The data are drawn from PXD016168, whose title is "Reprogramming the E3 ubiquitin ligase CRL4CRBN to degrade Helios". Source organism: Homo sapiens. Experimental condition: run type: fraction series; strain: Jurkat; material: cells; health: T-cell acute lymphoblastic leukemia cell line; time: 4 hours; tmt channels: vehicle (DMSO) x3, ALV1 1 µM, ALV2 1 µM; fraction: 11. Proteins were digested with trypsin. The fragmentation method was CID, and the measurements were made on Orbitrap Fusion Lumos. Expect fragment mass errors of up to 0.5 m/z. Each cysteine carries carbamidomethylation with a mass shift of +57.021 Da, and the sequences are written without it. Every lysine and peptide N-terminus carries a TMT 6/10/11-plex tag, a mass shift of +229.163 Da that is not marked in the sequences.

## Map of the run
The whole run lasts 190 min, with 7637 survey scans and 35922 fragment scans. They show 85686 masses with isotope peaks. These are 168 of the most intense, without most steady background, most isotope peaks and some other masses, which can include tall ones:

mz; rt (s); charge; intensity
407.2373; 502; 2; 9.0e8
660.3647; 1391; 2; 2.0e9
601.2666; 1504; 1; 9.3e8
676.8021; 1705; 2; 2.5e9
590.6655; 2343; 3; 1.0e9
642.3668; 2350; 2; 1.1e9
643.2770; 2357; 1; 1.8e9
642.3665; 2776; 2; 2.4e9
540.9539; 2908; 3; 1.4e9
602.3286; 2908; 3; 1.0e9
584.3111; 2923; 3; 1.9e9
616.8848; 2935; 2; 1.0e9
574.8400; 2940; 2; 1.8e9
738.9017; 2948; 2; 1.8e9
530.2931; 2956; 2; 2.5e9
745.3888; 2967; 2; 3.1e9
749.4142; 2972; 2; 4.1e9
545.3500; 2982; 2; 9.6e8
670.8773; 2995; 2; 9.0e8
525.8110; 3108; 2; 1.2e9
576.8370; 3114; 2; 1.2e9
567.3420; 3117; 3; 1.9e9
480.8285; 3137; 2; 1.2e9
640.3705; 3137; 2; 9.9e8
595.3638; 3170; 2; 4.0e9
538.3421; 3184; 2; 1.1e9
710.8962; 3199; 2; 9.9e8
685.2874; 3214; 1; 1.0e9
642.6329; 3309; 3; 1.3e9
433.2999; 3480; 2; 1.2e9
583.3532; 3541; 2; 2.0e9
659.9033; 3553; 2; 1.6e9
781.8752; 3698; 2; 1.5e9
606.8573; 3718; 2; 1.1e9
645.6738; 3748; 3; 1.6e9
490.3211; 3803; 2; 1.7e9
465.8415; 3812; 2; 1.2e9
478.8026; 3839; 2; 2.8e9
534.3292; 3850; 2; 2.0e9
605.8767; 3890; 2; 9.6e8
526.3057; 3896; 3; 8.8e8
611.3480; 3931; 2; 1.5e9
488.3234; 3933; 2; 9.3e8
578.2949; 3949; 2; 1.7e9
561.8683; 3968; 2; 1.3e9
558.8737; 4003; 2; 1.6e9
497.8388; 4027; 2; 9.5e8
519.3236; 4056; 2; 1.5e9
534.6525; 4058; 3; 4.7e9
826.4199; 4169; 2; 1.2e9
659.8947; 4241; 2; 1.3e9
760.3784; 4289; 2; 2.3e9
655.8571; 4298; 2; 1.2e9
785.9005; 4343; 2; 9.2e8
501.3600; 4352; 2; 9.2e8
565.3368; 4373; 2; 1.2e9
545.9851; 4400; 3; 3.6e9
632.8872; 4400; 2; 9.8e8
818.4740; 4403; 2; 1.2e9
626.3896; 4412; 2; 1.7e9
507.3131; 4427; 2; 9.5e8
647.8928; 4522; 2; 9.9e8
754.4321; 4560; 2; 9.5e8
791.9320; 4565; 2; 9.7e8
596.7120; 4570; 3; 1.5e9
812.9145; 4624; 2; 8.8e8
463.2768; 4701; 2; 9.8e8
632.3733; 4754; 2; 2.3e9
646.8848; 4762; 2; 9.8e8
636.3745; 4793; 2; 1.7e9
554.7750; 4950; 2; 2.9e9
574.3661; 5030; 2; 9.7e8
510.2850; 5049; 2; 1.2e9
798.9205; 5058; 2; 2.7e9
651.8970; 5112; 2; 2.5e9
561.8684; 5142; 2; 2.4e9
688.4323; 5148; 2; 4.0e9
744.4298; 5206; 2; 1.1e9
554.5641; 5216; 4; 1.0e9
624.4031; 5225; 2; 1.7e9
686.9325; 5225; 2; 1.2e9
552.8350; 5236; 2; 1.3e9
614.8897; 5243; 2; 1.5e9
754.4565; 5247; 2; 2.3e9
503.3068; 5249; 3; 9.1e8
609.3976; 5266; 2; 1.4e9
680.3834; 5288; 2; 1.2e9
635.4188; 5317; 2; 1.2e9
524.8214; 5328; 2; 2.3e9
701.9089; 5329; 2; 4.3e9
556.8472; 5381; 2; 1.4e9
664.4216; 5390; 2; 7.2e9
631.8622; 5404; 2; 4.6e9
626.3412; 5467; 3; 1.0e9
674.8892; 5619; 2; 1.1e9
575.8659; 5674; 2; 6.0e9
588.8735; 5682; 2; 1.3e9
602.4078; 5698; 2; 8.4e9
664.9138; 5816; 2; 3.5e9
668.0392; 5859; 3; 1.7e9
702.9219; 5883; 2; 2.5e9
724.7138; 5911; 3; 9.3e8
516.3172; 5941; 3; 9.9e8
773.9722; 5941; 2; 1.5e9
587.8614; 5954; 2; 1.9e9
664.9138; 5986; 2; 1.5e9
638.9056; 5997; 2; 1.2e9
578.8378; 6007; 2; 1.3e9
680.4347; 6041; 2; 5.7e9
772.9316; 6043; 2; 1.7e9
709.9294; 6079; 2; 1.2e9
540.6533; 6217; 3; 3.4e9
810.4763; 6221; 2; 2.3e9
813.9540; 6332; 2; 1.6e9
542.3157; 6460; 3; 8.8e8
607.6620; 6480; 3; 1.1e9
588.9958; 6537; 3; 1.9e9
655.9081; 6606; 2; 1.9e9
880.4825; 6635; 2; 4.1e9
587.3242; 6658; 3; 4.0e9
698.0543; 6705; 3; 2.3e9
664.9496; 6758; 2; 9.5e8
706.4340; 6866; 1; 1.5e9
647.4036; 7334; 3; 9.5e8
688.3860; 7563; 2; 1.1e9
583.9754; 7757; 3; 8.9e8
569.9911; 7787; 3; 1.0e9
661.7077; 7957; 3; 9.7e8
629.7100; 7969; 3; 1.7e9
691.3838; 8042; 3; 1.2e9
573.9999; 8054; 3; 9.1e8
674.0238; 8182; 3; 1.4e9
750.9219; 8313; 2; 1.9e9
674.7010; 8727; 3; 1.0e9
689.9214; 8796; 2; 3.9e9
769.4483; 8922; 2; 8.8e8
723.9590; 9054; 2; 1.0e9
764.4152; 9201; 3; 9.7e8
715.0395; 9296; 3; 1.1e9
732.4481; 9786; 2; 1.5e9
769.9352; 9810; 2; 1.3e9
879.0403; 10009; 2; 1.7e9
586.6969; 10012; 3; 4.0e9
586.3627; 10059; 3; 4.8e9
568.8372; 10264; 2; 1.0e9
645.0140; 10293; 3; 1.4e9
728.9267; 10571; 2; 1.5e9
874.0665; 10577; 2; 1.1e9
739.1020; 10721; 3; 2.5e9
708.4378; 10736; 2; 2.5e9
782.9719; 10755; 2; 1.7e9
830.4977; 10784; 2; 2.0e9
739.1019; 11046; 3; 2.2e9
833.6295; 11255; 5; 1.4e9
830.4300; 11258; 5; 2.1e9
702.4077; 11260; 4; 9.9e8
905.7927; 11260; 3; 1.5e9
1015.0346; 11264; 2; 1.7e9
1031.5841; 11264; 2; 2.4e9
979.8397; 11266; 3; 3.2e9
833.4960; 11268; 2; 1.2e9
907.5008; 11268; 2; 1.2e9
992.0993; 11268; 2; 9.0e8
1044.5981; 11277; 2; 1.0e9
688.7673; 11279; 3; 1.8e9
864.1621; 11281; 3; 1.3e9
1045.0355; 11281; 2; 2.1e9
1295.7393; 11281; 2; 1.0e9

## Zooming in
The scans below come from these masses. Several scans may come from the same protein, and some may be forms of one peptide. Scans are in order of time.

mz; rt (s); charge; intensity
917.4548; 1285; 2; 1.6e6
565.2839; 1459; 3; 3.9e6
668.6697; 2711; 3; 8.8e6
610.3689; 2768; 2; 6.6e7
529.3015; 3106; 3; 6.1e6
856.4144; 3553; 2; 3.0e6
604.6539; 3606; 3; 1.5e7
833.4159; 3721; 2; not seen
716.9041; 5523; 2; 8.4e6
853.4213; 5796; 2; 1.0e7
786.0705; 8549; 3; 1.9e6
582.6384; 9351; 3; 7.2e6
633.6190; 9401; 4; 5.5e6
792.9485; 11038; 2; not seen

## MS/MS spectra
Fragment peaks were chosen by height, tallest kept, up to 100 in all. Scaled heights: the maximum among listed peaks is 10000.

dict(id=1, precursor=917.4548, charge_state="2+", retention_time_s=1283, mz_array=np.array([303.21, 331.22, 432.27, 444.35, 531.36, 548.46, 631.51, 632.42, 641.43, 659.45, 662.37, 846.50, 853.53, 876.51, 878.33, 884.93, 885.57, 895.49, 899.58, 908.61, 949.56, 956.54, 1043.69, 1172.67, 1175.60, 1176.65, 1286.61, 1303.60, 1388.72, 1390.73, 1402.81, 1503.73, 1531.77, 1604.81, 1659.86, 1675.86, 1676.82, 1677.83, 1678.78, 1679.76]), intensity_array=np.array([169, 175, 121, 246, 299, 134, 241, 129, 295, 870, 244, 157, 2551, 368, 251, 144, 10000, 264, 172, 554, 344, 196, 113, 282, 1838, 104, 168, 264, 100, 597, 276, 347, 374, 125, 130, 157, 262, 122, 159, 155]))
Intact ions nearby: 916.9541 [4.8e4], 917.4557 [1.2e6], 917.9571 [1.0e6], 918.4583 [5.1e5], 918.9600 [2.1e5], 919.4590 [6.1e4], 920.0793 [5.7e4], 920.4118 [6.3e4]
Peak annotations: 432.27 -> y3 +EQR, 662.37 -> y5 +TE, 878.33 -> y7 +SE, 949.56 -> y8 +A, 1175.60 -> y10 +PE, 1303.60 -> y11 +Q, 1390.73 -> y12 +S, 1503.73 -> y13 +L, 331.22 -> b1 +T, 444.35 -> b2 +L, 531.36 -> b3 +S, 659.45 -> b4 +Q, 885.57 -> b6 +PE, 956.54 -> b7 +A, 1043.69 -> b8 +S, 1172.67 -> b9 +E, 1402.81 -> b11 +TE, 1531.77 -> b12 +E, 1659.86 -> b13 +Q, 641.43 -> b4-H2O, 631.51 -> a4, 908.61 -> parent-H2O²⁺, 1176.65 -> y10+i
Ranking:
* TLSQPEASETEEQR 99%

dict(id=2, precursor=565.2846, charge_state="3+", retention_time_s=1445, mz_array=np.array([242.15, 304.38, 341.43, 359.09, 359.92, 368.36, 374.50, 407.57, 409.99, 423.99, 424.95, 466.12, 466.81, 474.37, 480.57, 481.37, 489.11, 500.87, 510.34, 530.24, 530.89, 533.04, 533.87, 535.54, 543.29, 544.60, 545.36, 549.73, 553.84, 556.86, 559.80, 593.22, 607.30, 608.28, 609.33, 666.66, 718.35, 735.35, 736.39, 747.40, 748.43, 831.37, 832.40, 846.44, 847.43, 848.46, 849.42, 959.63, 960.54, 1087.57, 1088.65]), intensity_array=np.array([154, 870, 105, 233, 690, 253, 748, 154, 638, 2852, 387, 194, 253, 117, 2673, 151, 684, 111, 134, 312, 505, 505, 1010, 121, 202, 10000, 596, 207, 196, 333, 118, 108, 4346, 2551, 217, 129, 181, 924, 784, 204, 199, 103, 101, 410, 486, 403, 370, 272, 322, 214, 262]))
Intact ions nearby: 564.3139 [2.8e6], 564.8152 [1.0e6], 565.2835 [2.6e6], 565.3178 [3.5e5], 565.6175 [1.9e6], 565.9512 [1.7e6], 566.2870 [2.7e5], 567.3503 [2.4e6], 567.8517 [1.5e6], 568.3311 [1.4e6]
Peak annotations: 607.30 -> y5, 304.38 -> y5²⁺, 735.35 -> y6 +Q, 368.36 -> y6²⁺, 747.40 -> b4, 846.44 -> b5 +V, 423.99 -> b5²⁺, 959.63 -> b6 +L, 480.57 -> b6²⁺, 1087.57 -> b7 +Q, 544.60 -> b7²⁺
Ranking:
* HCGYVLQPSTM[+15.9949]R 90%

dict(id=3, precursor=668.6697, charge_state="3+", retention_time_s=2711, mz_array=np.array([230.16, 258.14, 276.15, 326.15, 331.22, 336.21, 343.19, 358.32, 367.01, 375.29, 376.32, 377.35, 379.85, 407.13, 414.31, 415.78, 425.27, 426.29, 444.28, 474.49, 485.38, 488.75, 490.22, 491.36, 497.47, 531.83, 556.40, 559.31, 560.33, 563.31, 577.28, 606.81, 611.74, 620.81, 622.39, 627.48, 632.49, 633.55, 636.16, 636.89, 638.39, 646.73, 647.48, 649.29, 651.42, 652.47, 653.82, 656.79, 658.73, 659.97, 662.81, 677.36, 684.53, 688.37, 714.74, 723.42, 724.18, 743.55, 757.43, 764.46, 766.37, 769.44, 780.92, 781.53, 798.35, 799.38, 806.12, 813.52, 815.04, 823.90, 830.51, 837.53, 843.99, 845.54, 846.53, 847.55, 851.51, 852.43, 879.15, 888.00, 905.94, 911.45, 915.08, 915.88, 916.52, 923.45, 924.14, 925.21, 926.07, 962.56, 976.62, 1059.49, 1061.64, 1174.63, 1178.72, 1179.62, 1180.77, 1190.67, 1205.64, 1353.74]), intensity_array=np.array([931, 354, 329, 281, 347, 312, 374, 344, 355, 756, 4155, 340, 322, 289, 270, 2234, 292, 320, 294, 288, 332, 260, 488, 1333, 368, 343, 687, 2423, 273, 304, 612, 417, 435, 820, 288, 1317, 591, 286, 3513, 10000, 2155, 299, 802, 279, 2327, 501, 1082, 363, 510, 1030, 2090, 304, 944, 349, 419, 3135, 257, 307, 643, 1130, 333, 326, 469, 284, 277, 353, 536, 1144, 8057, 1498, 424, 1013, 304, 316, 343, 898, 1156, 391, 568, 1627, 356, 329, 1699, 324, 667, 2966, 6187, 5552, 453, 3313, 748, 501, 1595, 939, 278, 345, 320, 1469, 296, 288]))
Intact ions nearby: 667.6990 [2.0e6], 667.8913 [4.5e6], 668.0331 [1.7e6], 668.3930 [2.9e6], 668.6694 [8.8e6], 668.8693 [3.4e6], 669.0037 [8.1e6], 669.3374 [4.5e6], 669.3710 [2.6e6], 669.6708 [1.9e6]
Peak annotations: 376.32 -> y1 +K, 491.36 -> y2 +D, 651.42 -> y3 +C, 764.46 -> y4 +L, 851.51 -> y5 +S, 1174.63 -> y7 +YC, 723.42 -> y9²⁺ +RD, 780.92 -> y10²⁺ +D, 837.53 -> y11²⁺ +I, 331.22 -> b1 +T, 444.28 -> b2 +I, 559.31 -> b3 +D, 830.51 -> b5 +RD, 415.78 -> b5²⁺, 577.28 -> b7²⁺ +YC, 620.81 -> b8²⁺ +S, 1353.74 -> b9 +L, 677.36 -> b9²⁺, 757.43 -> b10²⁺ +C, 815.04 -> b11²⁺ +D, 813.52 -> b5-NH3, 662.81 -> parent-H2O³⁺, 377.35 -> y1+i, 560.33 -> b3+i, 652.47 -> y3+i, 852.43 -> y5+i
Ranking:
* TIDRDYCSLCDK 99%

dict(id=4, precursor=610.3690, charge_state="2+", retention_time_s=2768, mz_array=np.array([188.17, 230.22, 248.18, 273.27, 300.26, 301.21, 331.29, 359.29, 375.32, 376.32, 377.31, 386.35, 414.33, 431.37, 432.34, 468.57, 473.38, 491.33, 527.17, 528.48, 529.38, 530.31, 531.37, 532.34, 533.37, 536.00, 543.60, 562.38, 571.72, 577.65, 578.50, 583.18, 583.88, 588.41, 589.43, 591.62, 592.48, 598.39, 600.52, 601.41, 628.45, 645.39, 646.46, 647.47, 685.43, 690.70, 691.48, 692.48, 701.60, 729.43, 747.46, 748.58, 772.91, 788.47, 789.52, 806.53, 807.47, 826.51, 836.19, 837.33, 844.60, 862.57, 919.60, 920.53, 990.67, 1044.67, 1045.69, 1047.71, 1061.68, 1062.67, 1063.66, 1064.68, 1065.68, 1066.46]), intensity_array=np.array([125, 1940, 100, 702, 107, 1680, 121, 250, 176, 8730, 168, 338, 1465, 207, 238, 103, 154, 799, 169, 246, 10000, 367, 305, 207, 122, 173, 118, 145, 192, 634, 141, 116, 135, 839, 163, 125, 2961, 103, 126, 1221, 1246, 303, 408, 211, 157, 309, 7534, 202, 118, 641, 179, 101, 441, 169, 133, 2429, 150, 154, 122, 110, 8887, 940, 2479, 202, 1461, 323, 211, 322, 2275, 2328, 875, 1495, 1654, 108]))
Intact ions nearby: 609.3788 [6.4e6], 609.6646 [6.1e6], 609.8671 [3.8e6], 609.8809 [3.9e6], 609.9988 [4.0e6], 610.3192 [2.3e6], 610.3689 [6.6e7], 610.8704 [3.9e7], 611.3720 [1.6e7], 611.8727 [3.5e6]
Peak annotations: 376.32 -> y1 +K, 491.33 -> y2 +D, 592.48 -> y3 +T, 691.48 -> y4 +V, 806.53 -> y5 +D, 919.60 -> y6 +L, 301.21 -> b1 +A, 414.33 -> b2 +L, 529.38 -> b3 +D, 628.45 -> b4 +V, 729.43 -> b5 +T, 844.60 -> b6 +D, 359.29 -> y1-NH3, 273.27 -> a1, 386.35 -> a2, 601.41 -> parent-H2O²⁺, 377.31 -> y1+i, 530.31 -> b3+i, 692.48 -> y4+i, 807.47 -> y5+i, 920.53 -> y6+i
Ranking:
* ALDVTDK 98%

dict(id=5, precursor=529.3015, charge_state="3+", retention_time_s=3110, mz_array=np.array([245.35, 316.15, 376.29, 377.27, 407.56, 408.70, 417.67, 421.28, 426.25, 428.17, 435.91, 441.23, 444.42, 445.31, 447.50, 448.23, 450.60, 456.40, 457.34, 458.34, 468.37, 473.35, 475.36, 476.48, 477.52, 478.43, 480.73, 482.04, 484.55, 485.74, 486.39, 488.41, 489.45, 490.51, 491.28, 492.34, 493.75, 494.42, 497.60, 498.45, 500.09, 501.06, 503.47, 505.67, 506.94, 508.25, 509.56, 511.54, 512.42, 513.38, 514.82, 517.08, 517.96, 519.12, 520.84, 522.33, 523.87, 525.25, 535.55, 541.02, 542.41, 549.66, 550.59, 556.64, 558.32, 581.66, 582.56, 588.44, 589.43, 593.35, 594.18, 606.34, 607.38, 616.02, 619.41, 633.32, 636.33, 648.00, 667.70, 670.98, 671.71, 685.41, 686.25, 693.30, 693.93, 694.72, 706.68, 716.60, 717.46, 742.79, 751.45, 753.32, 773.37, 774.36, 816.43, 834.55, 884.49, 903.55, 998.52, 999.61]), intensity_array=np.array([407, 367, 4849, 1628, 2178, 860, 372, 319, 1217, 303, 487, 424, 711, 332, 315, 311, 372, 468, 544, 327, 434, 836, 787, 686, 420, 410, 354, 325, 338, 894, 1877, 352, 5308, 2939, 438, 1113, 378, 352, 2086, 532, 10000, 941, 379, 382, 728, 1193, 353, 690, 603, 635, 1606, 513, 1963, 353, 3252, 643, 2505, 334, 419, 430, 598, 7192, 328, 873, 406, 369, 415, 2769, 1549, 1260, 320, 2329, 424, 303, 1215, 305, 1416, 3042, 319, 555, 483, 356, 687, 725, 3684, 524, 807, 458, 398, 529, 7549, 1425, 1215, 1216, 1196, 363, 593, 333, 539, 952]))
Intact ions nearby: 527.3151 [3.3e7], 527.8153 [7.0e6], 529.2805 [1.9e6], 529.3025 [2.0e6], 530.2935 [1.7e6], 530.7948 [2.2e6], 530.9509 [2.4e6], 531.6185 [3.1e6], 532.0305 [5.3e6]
Peak annotations: -
Ranking: no confident match

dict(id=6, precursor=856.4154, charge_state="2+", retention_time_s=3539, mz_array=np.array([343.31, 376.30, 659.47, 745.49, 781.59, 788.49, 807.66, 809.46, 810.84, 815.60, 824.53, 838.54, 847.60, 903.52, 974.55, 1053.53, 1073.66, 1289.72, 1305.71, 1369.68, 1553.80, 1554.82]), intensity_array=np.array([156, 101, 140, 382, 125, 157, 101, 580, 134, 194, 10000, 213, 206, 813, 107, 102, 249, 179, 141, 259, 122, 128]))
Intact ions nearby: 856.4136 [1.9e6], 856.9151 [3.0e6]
Peak annotations: 809.46 -> y7, 1369.68 -> y12, 343.31 -> b1 +I, 659.47 -> b4 +CGV, 788.49 -> b5 +E, 903.52 -> b6 +D, 974.55 -> b7 +A, 1073.66 -> b8 +V, 1289.72 -> b10 +SE, 847.60 -> parent-H2O²⁺
Ranking:
* ICGVEDAVSEM[+15.9949]TR 99%

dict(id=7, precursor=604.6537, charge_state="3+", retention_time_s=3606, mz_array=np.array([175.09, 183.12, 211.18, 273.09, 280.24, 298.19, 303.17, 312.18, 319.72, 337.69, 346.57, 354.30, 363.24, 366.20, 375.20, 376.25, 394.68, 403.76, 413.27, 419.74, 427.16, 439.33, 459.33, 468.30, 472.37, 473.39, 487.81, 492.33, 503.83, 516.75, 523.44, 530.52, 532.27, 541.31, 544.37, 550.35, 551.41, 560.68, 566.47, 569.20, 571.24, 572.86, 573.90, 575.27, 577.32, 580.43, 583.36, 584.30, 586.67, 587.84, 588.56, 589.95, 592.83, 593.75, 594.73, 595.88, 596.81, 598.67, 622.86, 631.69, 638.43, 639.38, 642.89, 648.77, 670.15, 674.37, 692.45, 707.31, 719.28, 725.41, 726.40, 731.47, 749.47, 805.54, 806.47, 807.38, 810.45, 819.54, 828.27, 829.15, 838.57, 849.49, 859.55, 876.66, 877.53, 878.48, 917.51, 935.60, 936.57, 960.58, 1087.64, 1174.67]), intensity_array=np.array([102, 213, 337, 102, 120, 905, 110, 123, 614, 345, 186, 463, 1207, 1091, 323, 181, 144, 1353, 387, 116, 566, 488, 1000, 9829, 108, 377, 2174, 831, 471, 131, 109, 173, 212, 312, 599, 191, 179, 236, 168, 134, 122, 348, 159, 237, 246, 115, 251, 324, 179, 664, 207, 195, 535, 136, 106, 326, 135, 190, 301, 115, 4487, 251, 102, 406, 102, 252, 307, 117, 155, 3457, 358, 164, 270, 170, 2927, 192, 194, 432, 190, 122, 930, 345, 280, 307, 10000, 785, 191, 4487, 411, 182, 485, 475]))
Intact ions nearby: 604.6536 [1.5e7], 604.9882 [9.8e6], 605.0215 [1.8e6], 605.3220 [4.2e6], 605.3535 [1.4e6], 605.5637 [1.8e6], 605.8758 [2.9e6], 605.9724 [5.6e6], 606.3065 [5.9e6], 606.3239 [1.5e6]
Peak annotations: 413.27 -> y3 +THR, 541.31 -> y4 +Q, 638.43 -> y5 +P, 319.72 -> y5²⁺, 725.41 -> y6 +S, 363.24 -> y6²⁺, 838.57 -> y7 +L, 935.60 -> y8 +P, 468.30 -> y8²⁺, 503.83 -> y9²⁺ +A, 532.27 -> y10²⁺ +G, 492.33 -> b2 +MM, 692.45 -> b4 +LS, 749.47 -> b5 +G, 806.47 -> b6 +G, 877.53 -> b7 +A, 439.33 -> b7²⁺, 487.81 -> b8²⁺ +P, 1087.64 -> b9 +L, 544.37 -> b9²⁺, 1174.67 -> b10 +S, 587.84 -> b10²⁺, 819.54 -> b14²⁺, 459.33 -> y8-H2O²⁺, 674.37 -> b4-H2O, 859.55 -> b7-H2O, 577.32 -> a3, 639.38 -> y5+i, 807.38 -> b6+i, 878.48 -> b7+i, 936.57 -> y8+i
Ranking:
* MMLSGGAPLSPQTHR 99%

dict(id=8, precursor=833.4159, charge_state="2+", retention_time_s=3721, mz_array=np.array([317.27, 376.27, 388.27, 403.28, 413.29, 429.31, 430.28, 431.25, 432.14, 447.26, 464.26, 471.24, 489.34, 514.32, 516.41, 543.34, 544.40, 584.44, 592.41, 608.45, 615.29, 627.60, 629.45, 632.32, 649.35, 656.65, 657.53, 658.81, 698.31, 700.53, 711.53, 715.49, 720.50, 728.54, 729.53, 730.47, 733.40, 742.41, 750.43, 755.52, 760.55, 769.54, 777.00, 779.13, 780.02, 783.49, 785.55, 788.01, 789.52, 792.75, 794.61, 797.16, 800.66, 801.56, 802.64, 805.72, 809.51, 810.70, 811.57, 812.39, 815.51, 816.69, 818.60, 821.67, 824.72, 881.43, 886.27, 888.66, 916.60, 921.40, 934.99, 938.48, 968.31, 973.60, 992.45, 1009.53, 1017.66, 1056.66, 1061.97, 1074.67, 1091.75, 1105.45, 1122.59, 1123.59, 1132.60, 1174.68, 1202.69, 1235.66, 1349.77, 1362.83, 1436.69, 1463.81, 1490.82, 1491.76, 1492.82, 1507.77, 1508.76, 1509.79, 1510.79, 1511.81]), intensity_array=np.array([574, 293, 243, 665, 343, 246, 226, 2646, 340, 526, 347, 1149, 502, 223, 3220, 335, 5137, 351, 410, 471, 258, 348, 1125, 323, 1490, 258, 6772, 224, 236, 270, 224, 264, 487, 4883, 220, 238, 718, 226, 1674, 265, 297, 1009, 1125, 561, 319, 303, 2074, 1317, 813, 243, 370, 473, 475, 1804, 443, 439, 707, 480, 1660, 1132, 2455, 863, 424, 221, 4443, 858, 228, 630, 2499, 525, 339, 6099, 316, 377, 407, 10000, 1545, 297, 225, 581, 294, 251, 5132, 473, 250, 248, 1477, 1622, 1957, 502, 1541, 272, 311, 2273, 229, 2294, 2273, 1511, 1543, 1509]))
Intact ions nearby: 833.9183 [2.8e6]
Peak annotations: 464.26 -> y3 +CER, 592.41 -> y4 +Q, 649.35 -> y5 +G, 750.43 -> y6 +T, 881.43 -> y7 +M, 938.48 -> y8 +G, 1009.53 -> y9 +A, 1122.59 -> y10 +I, 1235.66 -> y11 +L, 1349.77 -> y12 +N, 317.27 -> b1 +S, 431.25 -> b2 +N, 544.40 -> b3 +L, 657.53 -> b4 +I, 728.54 -> b5 +A, 785.55 -> b6 +G, 916.60 -> b7 +M, 1017.66 -> b8 +T, 1074.67 -> b9 +G, 1202.69 -> b10 +Q, 1362.83 -> b11 +C, 1491.76 -> b12 +E, 447.26 -> y3-NH3, 632.32 -> y5-NH3, 733.40 -> y6-NH3, 921.40 -> y8-NH3, 992.45 -> y9-NH3, 413.29 -> b2-H2O, 711.53 -> b5-NH3, 1056.66 -> b9-H2O, 403.28 -> a2, 516.41 -> a3, 629.45 -> a4, 700.53 -> a5, 1174.68 -> a10, 1463.81 -> a12, 824.72 -> parent-H2O²⁺, 432.14 -> b2+i, 729.53 -> b5+i, 1123.59 -> y10+i, 1492.82 -> b12+i
Ranking:
* SNLIAGMTGQCER 99%

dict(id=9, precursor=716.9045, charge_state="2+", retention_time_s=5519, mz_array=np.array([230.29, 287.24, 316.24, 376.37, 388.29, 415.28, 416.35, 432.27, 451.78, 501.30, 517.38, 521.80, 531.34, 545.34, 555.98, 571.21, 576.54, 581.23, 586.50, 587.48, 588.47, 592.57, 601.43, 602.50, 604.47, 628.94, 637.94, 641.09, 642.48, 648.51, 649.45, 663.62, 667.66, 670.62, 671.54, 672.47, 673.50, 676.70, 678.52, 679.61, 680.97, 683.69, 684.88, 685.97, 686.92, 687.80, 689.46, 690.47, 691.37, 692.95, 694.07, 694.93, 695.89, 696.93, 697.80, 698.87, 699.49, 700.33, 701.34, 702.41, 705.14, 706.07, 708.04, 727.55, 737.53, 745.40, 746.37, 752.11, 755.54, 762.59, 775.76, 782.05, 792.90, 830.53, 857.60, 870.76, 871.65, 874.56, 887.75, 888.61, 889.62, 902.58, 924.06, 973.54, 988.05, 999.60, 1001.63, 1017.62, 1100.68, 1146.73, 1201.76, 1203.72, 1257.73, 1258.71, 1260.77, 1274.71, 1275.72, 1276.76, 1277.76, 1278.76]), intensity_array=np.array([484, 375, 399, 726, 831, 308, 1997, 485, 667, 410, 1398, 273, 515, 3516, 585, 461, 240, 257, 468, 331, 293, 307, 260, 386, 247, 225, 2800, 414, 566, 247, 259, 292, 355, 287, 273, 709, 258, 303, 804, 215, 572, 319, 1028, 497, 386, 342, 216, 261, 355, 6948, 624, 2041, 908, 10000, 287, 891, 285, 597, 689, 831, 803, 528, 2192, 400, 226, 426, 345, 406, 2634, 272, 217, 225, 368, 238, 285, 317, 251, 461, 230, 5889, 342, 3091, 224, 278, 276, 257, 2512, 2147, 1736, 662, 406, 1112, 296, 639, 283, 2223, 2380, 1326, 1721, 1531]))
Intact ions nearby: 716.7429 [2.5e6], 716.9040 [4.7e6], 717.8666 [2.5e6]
Peak annotations: 432.27 -> y4, 531.34 -> y5 +V, 678.52 -> y6 +F, 888.61 -> y8 +PI, 1017.62 -> y9 +E, 1146.73 -> y10 +E, 287.24 -> b1 +G, 416.35 -> b2 +E, 545.34 -> b3 +E, 642.48 -> b4 +P, 755.54 -> b5 +I, 902.58 -> b6 +F, 1001.63 -> b7 +V, 1100.68 -> b8 +V, 1201.76 -> b9 +T, 1258.71 -> b10 +G, 316.24 -> y3-NH3, 415.28 -> y4-NH3, 999.60 -> y9-H2O, 737.53 -> b5-H2O, 388.29 -> a2, 517.38 -> a3, 874.56 -> a6, 708.04 -> parent-H2O²⁺, 679.61 -> y6+i, 889.62 -> y8+i
Ranking:
* GEEPIFVVTGR 99%

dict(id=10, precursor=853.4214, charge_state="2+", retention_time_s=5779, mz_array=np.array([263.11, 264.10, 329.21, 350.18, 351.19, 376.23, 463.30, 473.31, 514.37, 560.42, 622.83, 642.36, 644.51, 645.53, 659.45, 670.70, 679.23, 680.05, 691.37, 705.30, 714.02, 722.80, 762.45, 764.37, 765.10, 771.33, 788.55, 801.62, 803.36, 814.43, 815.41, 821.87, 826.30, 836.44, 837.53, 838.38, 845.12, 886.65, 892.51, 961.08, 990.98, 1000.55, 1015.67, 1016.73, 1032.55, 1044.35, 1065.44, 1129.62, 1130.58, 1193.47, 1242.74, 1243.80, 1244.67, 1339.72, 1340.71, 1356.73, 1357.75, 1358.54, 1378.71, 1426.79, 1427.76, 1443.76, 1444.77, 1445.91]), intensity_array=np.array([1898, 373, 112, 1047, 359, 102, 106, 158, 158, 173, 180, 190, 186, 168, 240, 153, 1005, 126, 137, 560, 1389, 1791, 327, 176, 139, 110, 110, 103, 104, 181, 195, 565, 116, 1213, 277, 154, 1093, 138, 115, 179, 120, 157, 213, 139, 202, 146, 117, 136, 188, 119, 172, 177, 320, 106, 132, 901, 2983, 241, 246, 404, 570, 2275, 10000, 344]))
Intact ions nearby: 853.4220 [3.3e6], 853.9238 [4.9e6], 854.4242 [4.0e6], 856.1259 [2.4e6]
Peak annotations: 263.11 -> y2 +PF, 350.18 -> y3 +S, 1015.67 -> b8, 1129.62 -> b9 +N, 1356.73 -> b11 +NL, 1443.76 -> b12 +S, 1426.79 -> b12-NH3, 351.19 -> y3+i, 1016.73 -> b8+i
Ranking:
* VGQQGDSNNNLSPF 99%

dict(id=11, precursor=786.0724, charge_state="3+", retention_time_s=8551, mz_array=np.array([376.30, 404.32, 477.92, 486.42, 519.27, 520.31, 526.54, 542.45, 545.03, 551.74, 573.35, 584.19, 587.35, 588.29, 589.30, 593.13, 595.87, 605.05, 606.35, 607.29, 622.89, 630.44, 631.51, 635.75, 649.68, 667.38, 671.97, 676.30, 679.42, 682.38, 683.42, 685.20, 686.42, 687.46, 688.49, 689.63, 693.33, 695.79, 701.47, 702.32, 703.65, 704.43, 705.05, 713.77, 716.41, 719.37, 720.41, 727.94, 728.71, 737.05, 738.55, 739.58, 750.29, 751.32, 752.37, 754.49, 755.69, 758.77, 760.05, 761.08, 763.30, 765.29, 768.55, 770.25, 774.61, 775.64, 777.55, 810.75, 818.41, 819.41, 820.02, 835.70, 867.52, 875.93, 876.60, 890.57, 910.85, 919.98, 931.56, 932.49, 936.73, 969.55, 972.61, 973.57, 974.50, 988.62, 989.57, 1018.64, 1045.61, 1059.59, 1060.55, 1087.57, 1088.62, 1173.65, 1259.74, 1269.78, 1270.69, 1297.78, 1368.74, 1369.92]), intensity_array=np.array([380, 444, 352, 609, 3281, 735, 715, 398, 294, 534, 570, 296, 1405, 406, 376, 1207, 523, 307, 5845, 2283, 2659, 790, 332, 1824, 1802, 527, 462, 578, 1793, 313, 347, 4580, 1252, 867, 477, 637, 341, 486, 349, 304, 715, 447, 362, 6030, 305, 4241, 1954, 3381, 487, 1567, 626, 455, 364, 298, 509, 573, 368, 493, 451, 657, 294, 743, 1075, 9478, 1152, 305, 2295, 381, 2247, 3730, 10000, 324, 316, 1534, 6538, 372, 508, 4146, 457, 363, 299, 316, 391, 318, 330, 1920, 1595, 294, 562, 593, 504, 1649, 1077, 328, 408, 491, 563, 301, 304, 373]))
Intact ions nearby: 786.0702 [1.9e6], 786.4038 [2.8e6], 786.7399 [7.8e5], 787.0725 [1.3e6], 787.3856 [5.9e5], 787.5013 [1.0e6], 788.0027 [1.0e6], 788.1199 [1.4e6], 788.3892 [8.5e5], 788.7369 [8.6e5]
Peak annotations: 404.32 -> y3 +NDR, 519.27 -> y4 +D, 606.35 -> y5 +S, 719.37 -> y6 +L, 818.41 -> y7 +V, 931.56 -> y8 +L, 988.62 -> y9 +G, 1059.59 -> y10 +A, 1269.78 -> y12 +PL, 635.75 -> y12²⁺, 486.42 -> b4, 573.35 -> b5 +S, 630.44 -> b6 +G, 972.61 -> b10, 1087.57 -> b11 +D, 593.13 -> b12²⁺ +P, 1297.78 -> b13 +L, 649.68 -> b13²⁺, 1368.74 -> b14 +A, 685.20 -> b14²⁺, 713.77 -> b15²⁺ +G, 770.25 -> b16²⁺ +L, 819.41 -> b17²⁺ +V, 875.93 -> b18²⁺ +L, 919.98 -> b19²⁺ +S, 520.31 -> y4+i, 607.29 -> y5+i, 631.51 -> b6+i, 720.41 -> y6+i, 1060.55 -> y10+i, 1088.62 -> b11+i
Ranking:
* GAGASGGPSTDPLAGLVLSDNDR 99%

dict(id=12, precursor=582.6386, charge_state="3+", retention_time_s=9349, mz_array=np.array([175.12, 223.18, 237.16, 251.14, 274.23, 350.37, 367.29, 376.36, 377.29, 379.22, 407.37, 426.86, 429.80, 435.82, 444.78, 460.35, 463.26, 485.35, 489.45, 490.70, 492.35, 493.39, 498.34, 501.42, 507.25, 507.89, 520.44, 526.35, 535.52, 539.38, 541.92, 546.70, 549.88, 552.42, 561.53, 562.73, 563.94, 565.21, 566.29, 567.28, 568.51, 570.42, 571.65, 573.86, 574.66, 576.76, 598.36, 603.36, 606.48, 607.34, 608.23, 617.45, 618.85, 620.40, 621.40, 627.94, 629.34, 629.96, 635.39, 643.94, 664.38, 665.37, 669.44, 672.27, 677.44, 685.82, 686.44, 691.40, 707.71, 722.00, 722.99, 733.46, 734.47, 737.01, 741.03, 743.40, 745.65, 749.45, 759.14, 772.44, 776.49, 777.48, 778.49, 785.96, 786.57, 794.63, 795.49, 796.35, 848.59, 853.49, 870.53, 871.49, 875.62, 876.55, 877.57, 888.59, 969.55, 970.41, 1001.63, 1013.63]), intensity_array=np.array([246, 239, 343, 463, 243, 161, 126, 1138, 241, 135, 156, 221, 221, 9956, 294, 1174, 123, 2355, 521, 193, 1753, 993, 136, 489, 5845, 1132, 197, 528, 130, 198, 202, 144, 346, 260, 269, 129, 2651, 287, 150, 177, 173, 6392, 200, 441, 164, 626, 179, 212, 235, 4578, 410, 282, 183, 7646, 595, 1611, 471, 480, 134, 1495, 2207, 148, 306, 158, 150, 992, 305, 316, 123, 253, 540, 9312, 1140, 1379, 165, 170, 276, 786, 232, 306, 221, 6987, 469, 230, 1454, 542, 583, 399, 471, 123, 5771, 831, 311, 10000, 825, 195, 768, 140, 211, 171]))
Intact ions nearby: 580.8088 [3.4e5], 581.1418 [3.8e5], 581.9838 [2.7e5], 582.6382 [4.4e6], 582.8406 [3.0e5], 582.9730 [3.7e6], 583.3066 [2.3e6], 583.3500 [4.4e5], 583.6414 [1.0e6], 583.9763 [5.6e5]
Peak annotations: 175.12 -> y1 +R, 274.23 -> y2 +V, 460.35 -> y3 +W, 620.40 -> y4 +C, 733.46 -> y5 +L, 870.53 -> y6 +H, 435.82 -> y6²⁺, 969.55 -> y7 +V, 485.35 -> y7²⁺, 541.92 -> y8²⁺ +L, 570.42 -> y9²⁺ +G, 627.94 -> y10²⁺ +D, 685.82 -> y11²⁺ +D, 492.35 -> b2 +FD, 607.34 -> b3 +D, 664.38 -> b4 +G, 777.48 -> b5 +L, 876.55 -> b6 +V, 1013.63 -> b7 +H, 507.25 -> b7²⁺, 563.94 -> b8²⁺ +L, 643.94 -> b9²⁺ +C, 737.01 -> b10²⁺ +W, 786.57 -> b11²⁺ +V, 603.36 -> y4-NH3, 608.23 -> b3+i, 621.40 -> y4+i, 665.37 -> b4+i, 734.47 -> y5+i, 778.49 -> b5+i, 871.49 -> y6+i, 877.57 -> b6+i, 970.41 -> y7+i
Ranking:
* FDDGLVHLCWVR 99%

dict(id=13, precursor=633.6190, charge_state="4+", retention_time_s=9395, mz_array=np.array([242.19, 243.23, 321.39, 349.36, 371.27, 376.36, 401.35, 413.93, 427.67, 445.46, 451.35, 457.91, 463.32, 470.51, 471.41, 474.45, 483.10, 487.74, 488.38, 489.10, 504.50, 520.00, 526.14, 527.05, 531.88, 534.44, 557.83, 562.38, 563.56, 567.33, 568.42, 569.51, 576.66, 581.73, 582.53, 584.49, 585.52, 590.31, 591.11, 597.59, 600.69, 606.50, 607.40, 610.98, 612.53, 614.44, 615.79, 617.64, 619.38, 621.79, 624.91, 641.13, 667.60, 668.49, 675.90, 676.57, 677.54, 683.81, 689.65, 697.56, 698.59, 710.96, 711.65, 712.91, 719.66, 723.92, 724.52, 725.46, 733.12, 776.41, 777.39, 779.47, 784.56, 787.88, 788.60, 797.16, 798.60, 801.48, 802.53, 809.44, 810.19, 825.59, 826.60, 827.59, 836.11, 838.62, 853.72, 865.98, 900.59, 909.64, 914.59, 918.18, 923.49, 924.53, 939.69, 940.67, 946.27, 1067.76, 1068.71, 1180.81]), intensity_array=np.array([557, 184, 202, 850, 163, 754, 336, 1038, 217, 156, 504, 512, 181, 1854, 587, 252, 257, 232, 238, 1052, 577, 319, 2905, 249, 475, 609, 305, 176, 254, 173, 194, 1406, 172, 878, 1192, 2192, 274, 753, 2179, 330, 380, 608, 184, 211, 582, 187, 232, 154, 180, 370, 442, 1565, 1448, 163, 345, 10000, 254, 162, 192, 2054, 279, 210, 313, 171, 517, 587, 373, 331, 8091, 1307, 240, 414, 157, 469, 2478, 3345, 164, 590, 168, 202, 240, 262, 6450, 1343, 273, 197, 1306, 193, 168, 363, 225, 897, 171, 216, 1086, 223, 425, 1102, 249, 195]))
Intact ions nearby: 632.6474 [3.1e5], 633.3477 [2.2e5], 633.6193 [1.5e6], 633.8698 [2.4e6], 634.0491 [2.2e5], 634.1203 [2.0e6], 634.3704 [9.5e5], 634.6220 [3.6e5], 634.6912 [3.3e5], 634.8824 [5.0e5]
Peak annotations: 376.36 -> y1 +K, 504.50 -> y2 +Q, 801.48 -> y4 +CH, 914.59 -> y5 +I, 641.13 -> y8²⁺ +TQH, 676.57 -> y9²⁺ +A, 733.12 -> y10²⁺ +L, 489.10 -> y10³⁺, 797.16 -> y11²⁺ +Q, 853.72 -> y12²⁺ +L, 569.51 -> y12³⁺, 918.18 -> y13²⁺ +E, 584.49 -> b3 +IQL, 697.56 -> b4 +L, 349.36 -> b4²⁺, 826.60 -> b5 +E, 413.93 -> b5²⁺, 939.69 -> b6 +L, 470.51 -> b6²⁺, 1067.76 -> b7 +Q, 1180.81 -> b8 +L, 591.11 -> b8²⁺, 946.27 -> b14²⁺, 667.60 -> y9-H2O²⁺, 585.52 -> b3+i, 698.59 -> b4+i, 802.53 -> y4+i, 827.59 -> b5+i, 940.67 -> b6+i, 1068.71 -> b7+i
Ranking:
* IQLLELQLATQHICHQK 99%

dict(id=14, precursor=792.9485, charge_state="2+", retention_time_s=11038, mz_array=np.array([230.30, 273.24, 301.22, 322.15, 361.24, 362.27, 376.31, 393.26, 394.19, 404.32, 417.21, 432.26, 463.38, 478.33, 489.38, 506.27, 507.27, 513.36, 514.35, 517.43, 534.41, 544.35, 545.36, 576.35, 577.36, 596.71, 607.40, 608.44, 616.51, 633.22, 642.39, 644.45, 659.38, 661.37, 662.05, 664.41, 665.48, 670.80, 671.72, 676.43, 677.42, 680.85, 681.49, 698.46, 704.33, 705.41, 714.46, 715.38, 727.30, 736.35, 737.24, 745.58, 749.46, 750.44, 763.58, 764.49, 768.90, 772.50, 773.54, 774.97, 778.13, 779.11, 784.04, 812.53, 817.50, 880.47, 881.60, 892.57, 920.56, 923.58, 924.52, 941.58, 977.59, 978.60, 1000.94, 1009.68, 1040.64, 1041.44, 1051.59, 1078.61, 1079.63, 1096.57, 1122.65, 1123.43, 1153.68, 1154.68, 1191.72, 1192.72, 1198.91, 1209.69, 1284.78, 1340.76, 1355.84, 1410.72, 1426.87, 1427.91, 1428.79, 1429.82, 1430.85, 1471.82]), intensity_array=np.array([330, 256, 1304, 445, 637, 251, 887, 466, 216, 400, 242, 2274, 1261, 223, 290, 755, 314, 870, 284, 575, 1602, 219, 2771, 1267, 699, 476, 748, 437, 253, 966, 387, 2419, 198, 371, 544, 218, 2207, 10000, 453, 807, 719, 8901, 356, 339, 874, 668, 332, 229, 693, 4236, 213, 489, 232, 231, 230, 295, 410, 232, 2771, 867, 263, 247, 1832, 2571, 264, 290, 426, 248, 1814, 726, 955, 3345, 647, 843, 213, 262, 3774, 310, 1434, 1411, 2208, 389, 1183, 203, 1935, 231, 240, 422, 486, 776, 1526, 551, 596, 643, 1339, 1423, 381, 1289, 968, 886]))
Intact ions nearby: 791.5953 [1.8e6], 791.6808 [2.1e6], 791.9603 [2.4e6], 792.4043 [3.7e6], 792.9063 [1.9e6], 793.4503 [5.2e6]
Peak annotations: 376.31 -> y1 +K, 463.38 -> y2 +S, 534.41 -> y3 +A, 665.48 -> y4 +M, 812.53 -> y5 +F, 941.58 -> y6 +E, 1040.64 -> y7 +V, 1153.68 -> y8 +I, 1284.78 -> y9 +M, 301.22 -> b1 +A, 432.26 -> b2 +M, 545.36 -> b3 +I, 644.45 -> b4 +V, 773.54 -> b5 +E, 920.56 -> b6 +F, 1051.59 -> b7 +M, 1122.65 -> b8 +A, 1209.69 -> b9 +S, 923.58 -> y6-H2O, 924.52 -> y6-NH3, 1191.72 -> b9-H2O, 273.24 -> a1, 404.32 -> a2, 616.51 -> a4, 892.57 -> a6, 784.04 -> parent-H2O²⁺, 1041.44 -> y7+i, 1154.68 -> y8+i
Ranking:
* AMIVEFMASK 99%

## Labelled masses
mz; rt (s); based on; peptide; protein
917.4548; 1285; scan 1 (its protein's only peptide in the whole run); TLSQPEASETEEQR; CEP72 (rests on one peptide)
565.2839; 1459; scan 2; HCGYVLQPSTM[+15.9949]R; PLCG1
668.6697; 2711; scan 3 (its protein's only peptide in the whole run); TIDRDYCSLCDK; GRK5 (rests on one peptide)
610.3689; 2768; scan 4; ALDVTDK; FANCI
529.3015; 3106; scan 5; not assigned; -
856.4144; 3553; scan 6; ICGVEDAVSEM[+15.9949]TR; PSPH
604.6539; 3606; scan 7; MMLSGGAPLSPQTHR; ACSL4
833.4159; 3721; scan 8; SNLIAGMTGQCER; ACSL4
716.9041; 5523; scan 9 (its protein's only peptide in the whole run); GEEPIFVVTGR; MEX3C (rests on one peptide)
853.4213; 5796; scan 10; VGQQGDSNNNLSPF; FANCI
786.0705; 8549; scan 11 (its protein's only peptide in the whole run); GAGASGGPSTDPLAGLVLSDNDR; MAPK7 (rests on one peptide)
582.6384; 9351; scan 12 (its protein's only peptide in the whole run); FDDGLVHLCWVR; SPHK2 (rests on one peptide)
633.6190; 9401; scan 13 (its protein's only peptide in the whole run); IQLLELQLATQHICHQK; CCSER2 (rests on one peptide)
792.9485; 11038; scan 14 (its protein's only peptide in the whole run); AMIVEFMASK; IGHMBP2 (rests on one peptide)

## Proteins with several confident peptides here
- Scans 4 and 10: 2 peptides of Fanconi anemia group I protein (FANCI, Q9NVI1). These scans cover residues 295-308 and 933-939 of its 1328 residues.
- Scans 7 and 8: 2 peptides of Long-chain-fatty-acid--CoA ligase 4 (ACSL4, O60488). These scans cover residues 293-305 and 438-452 of its 711 residues.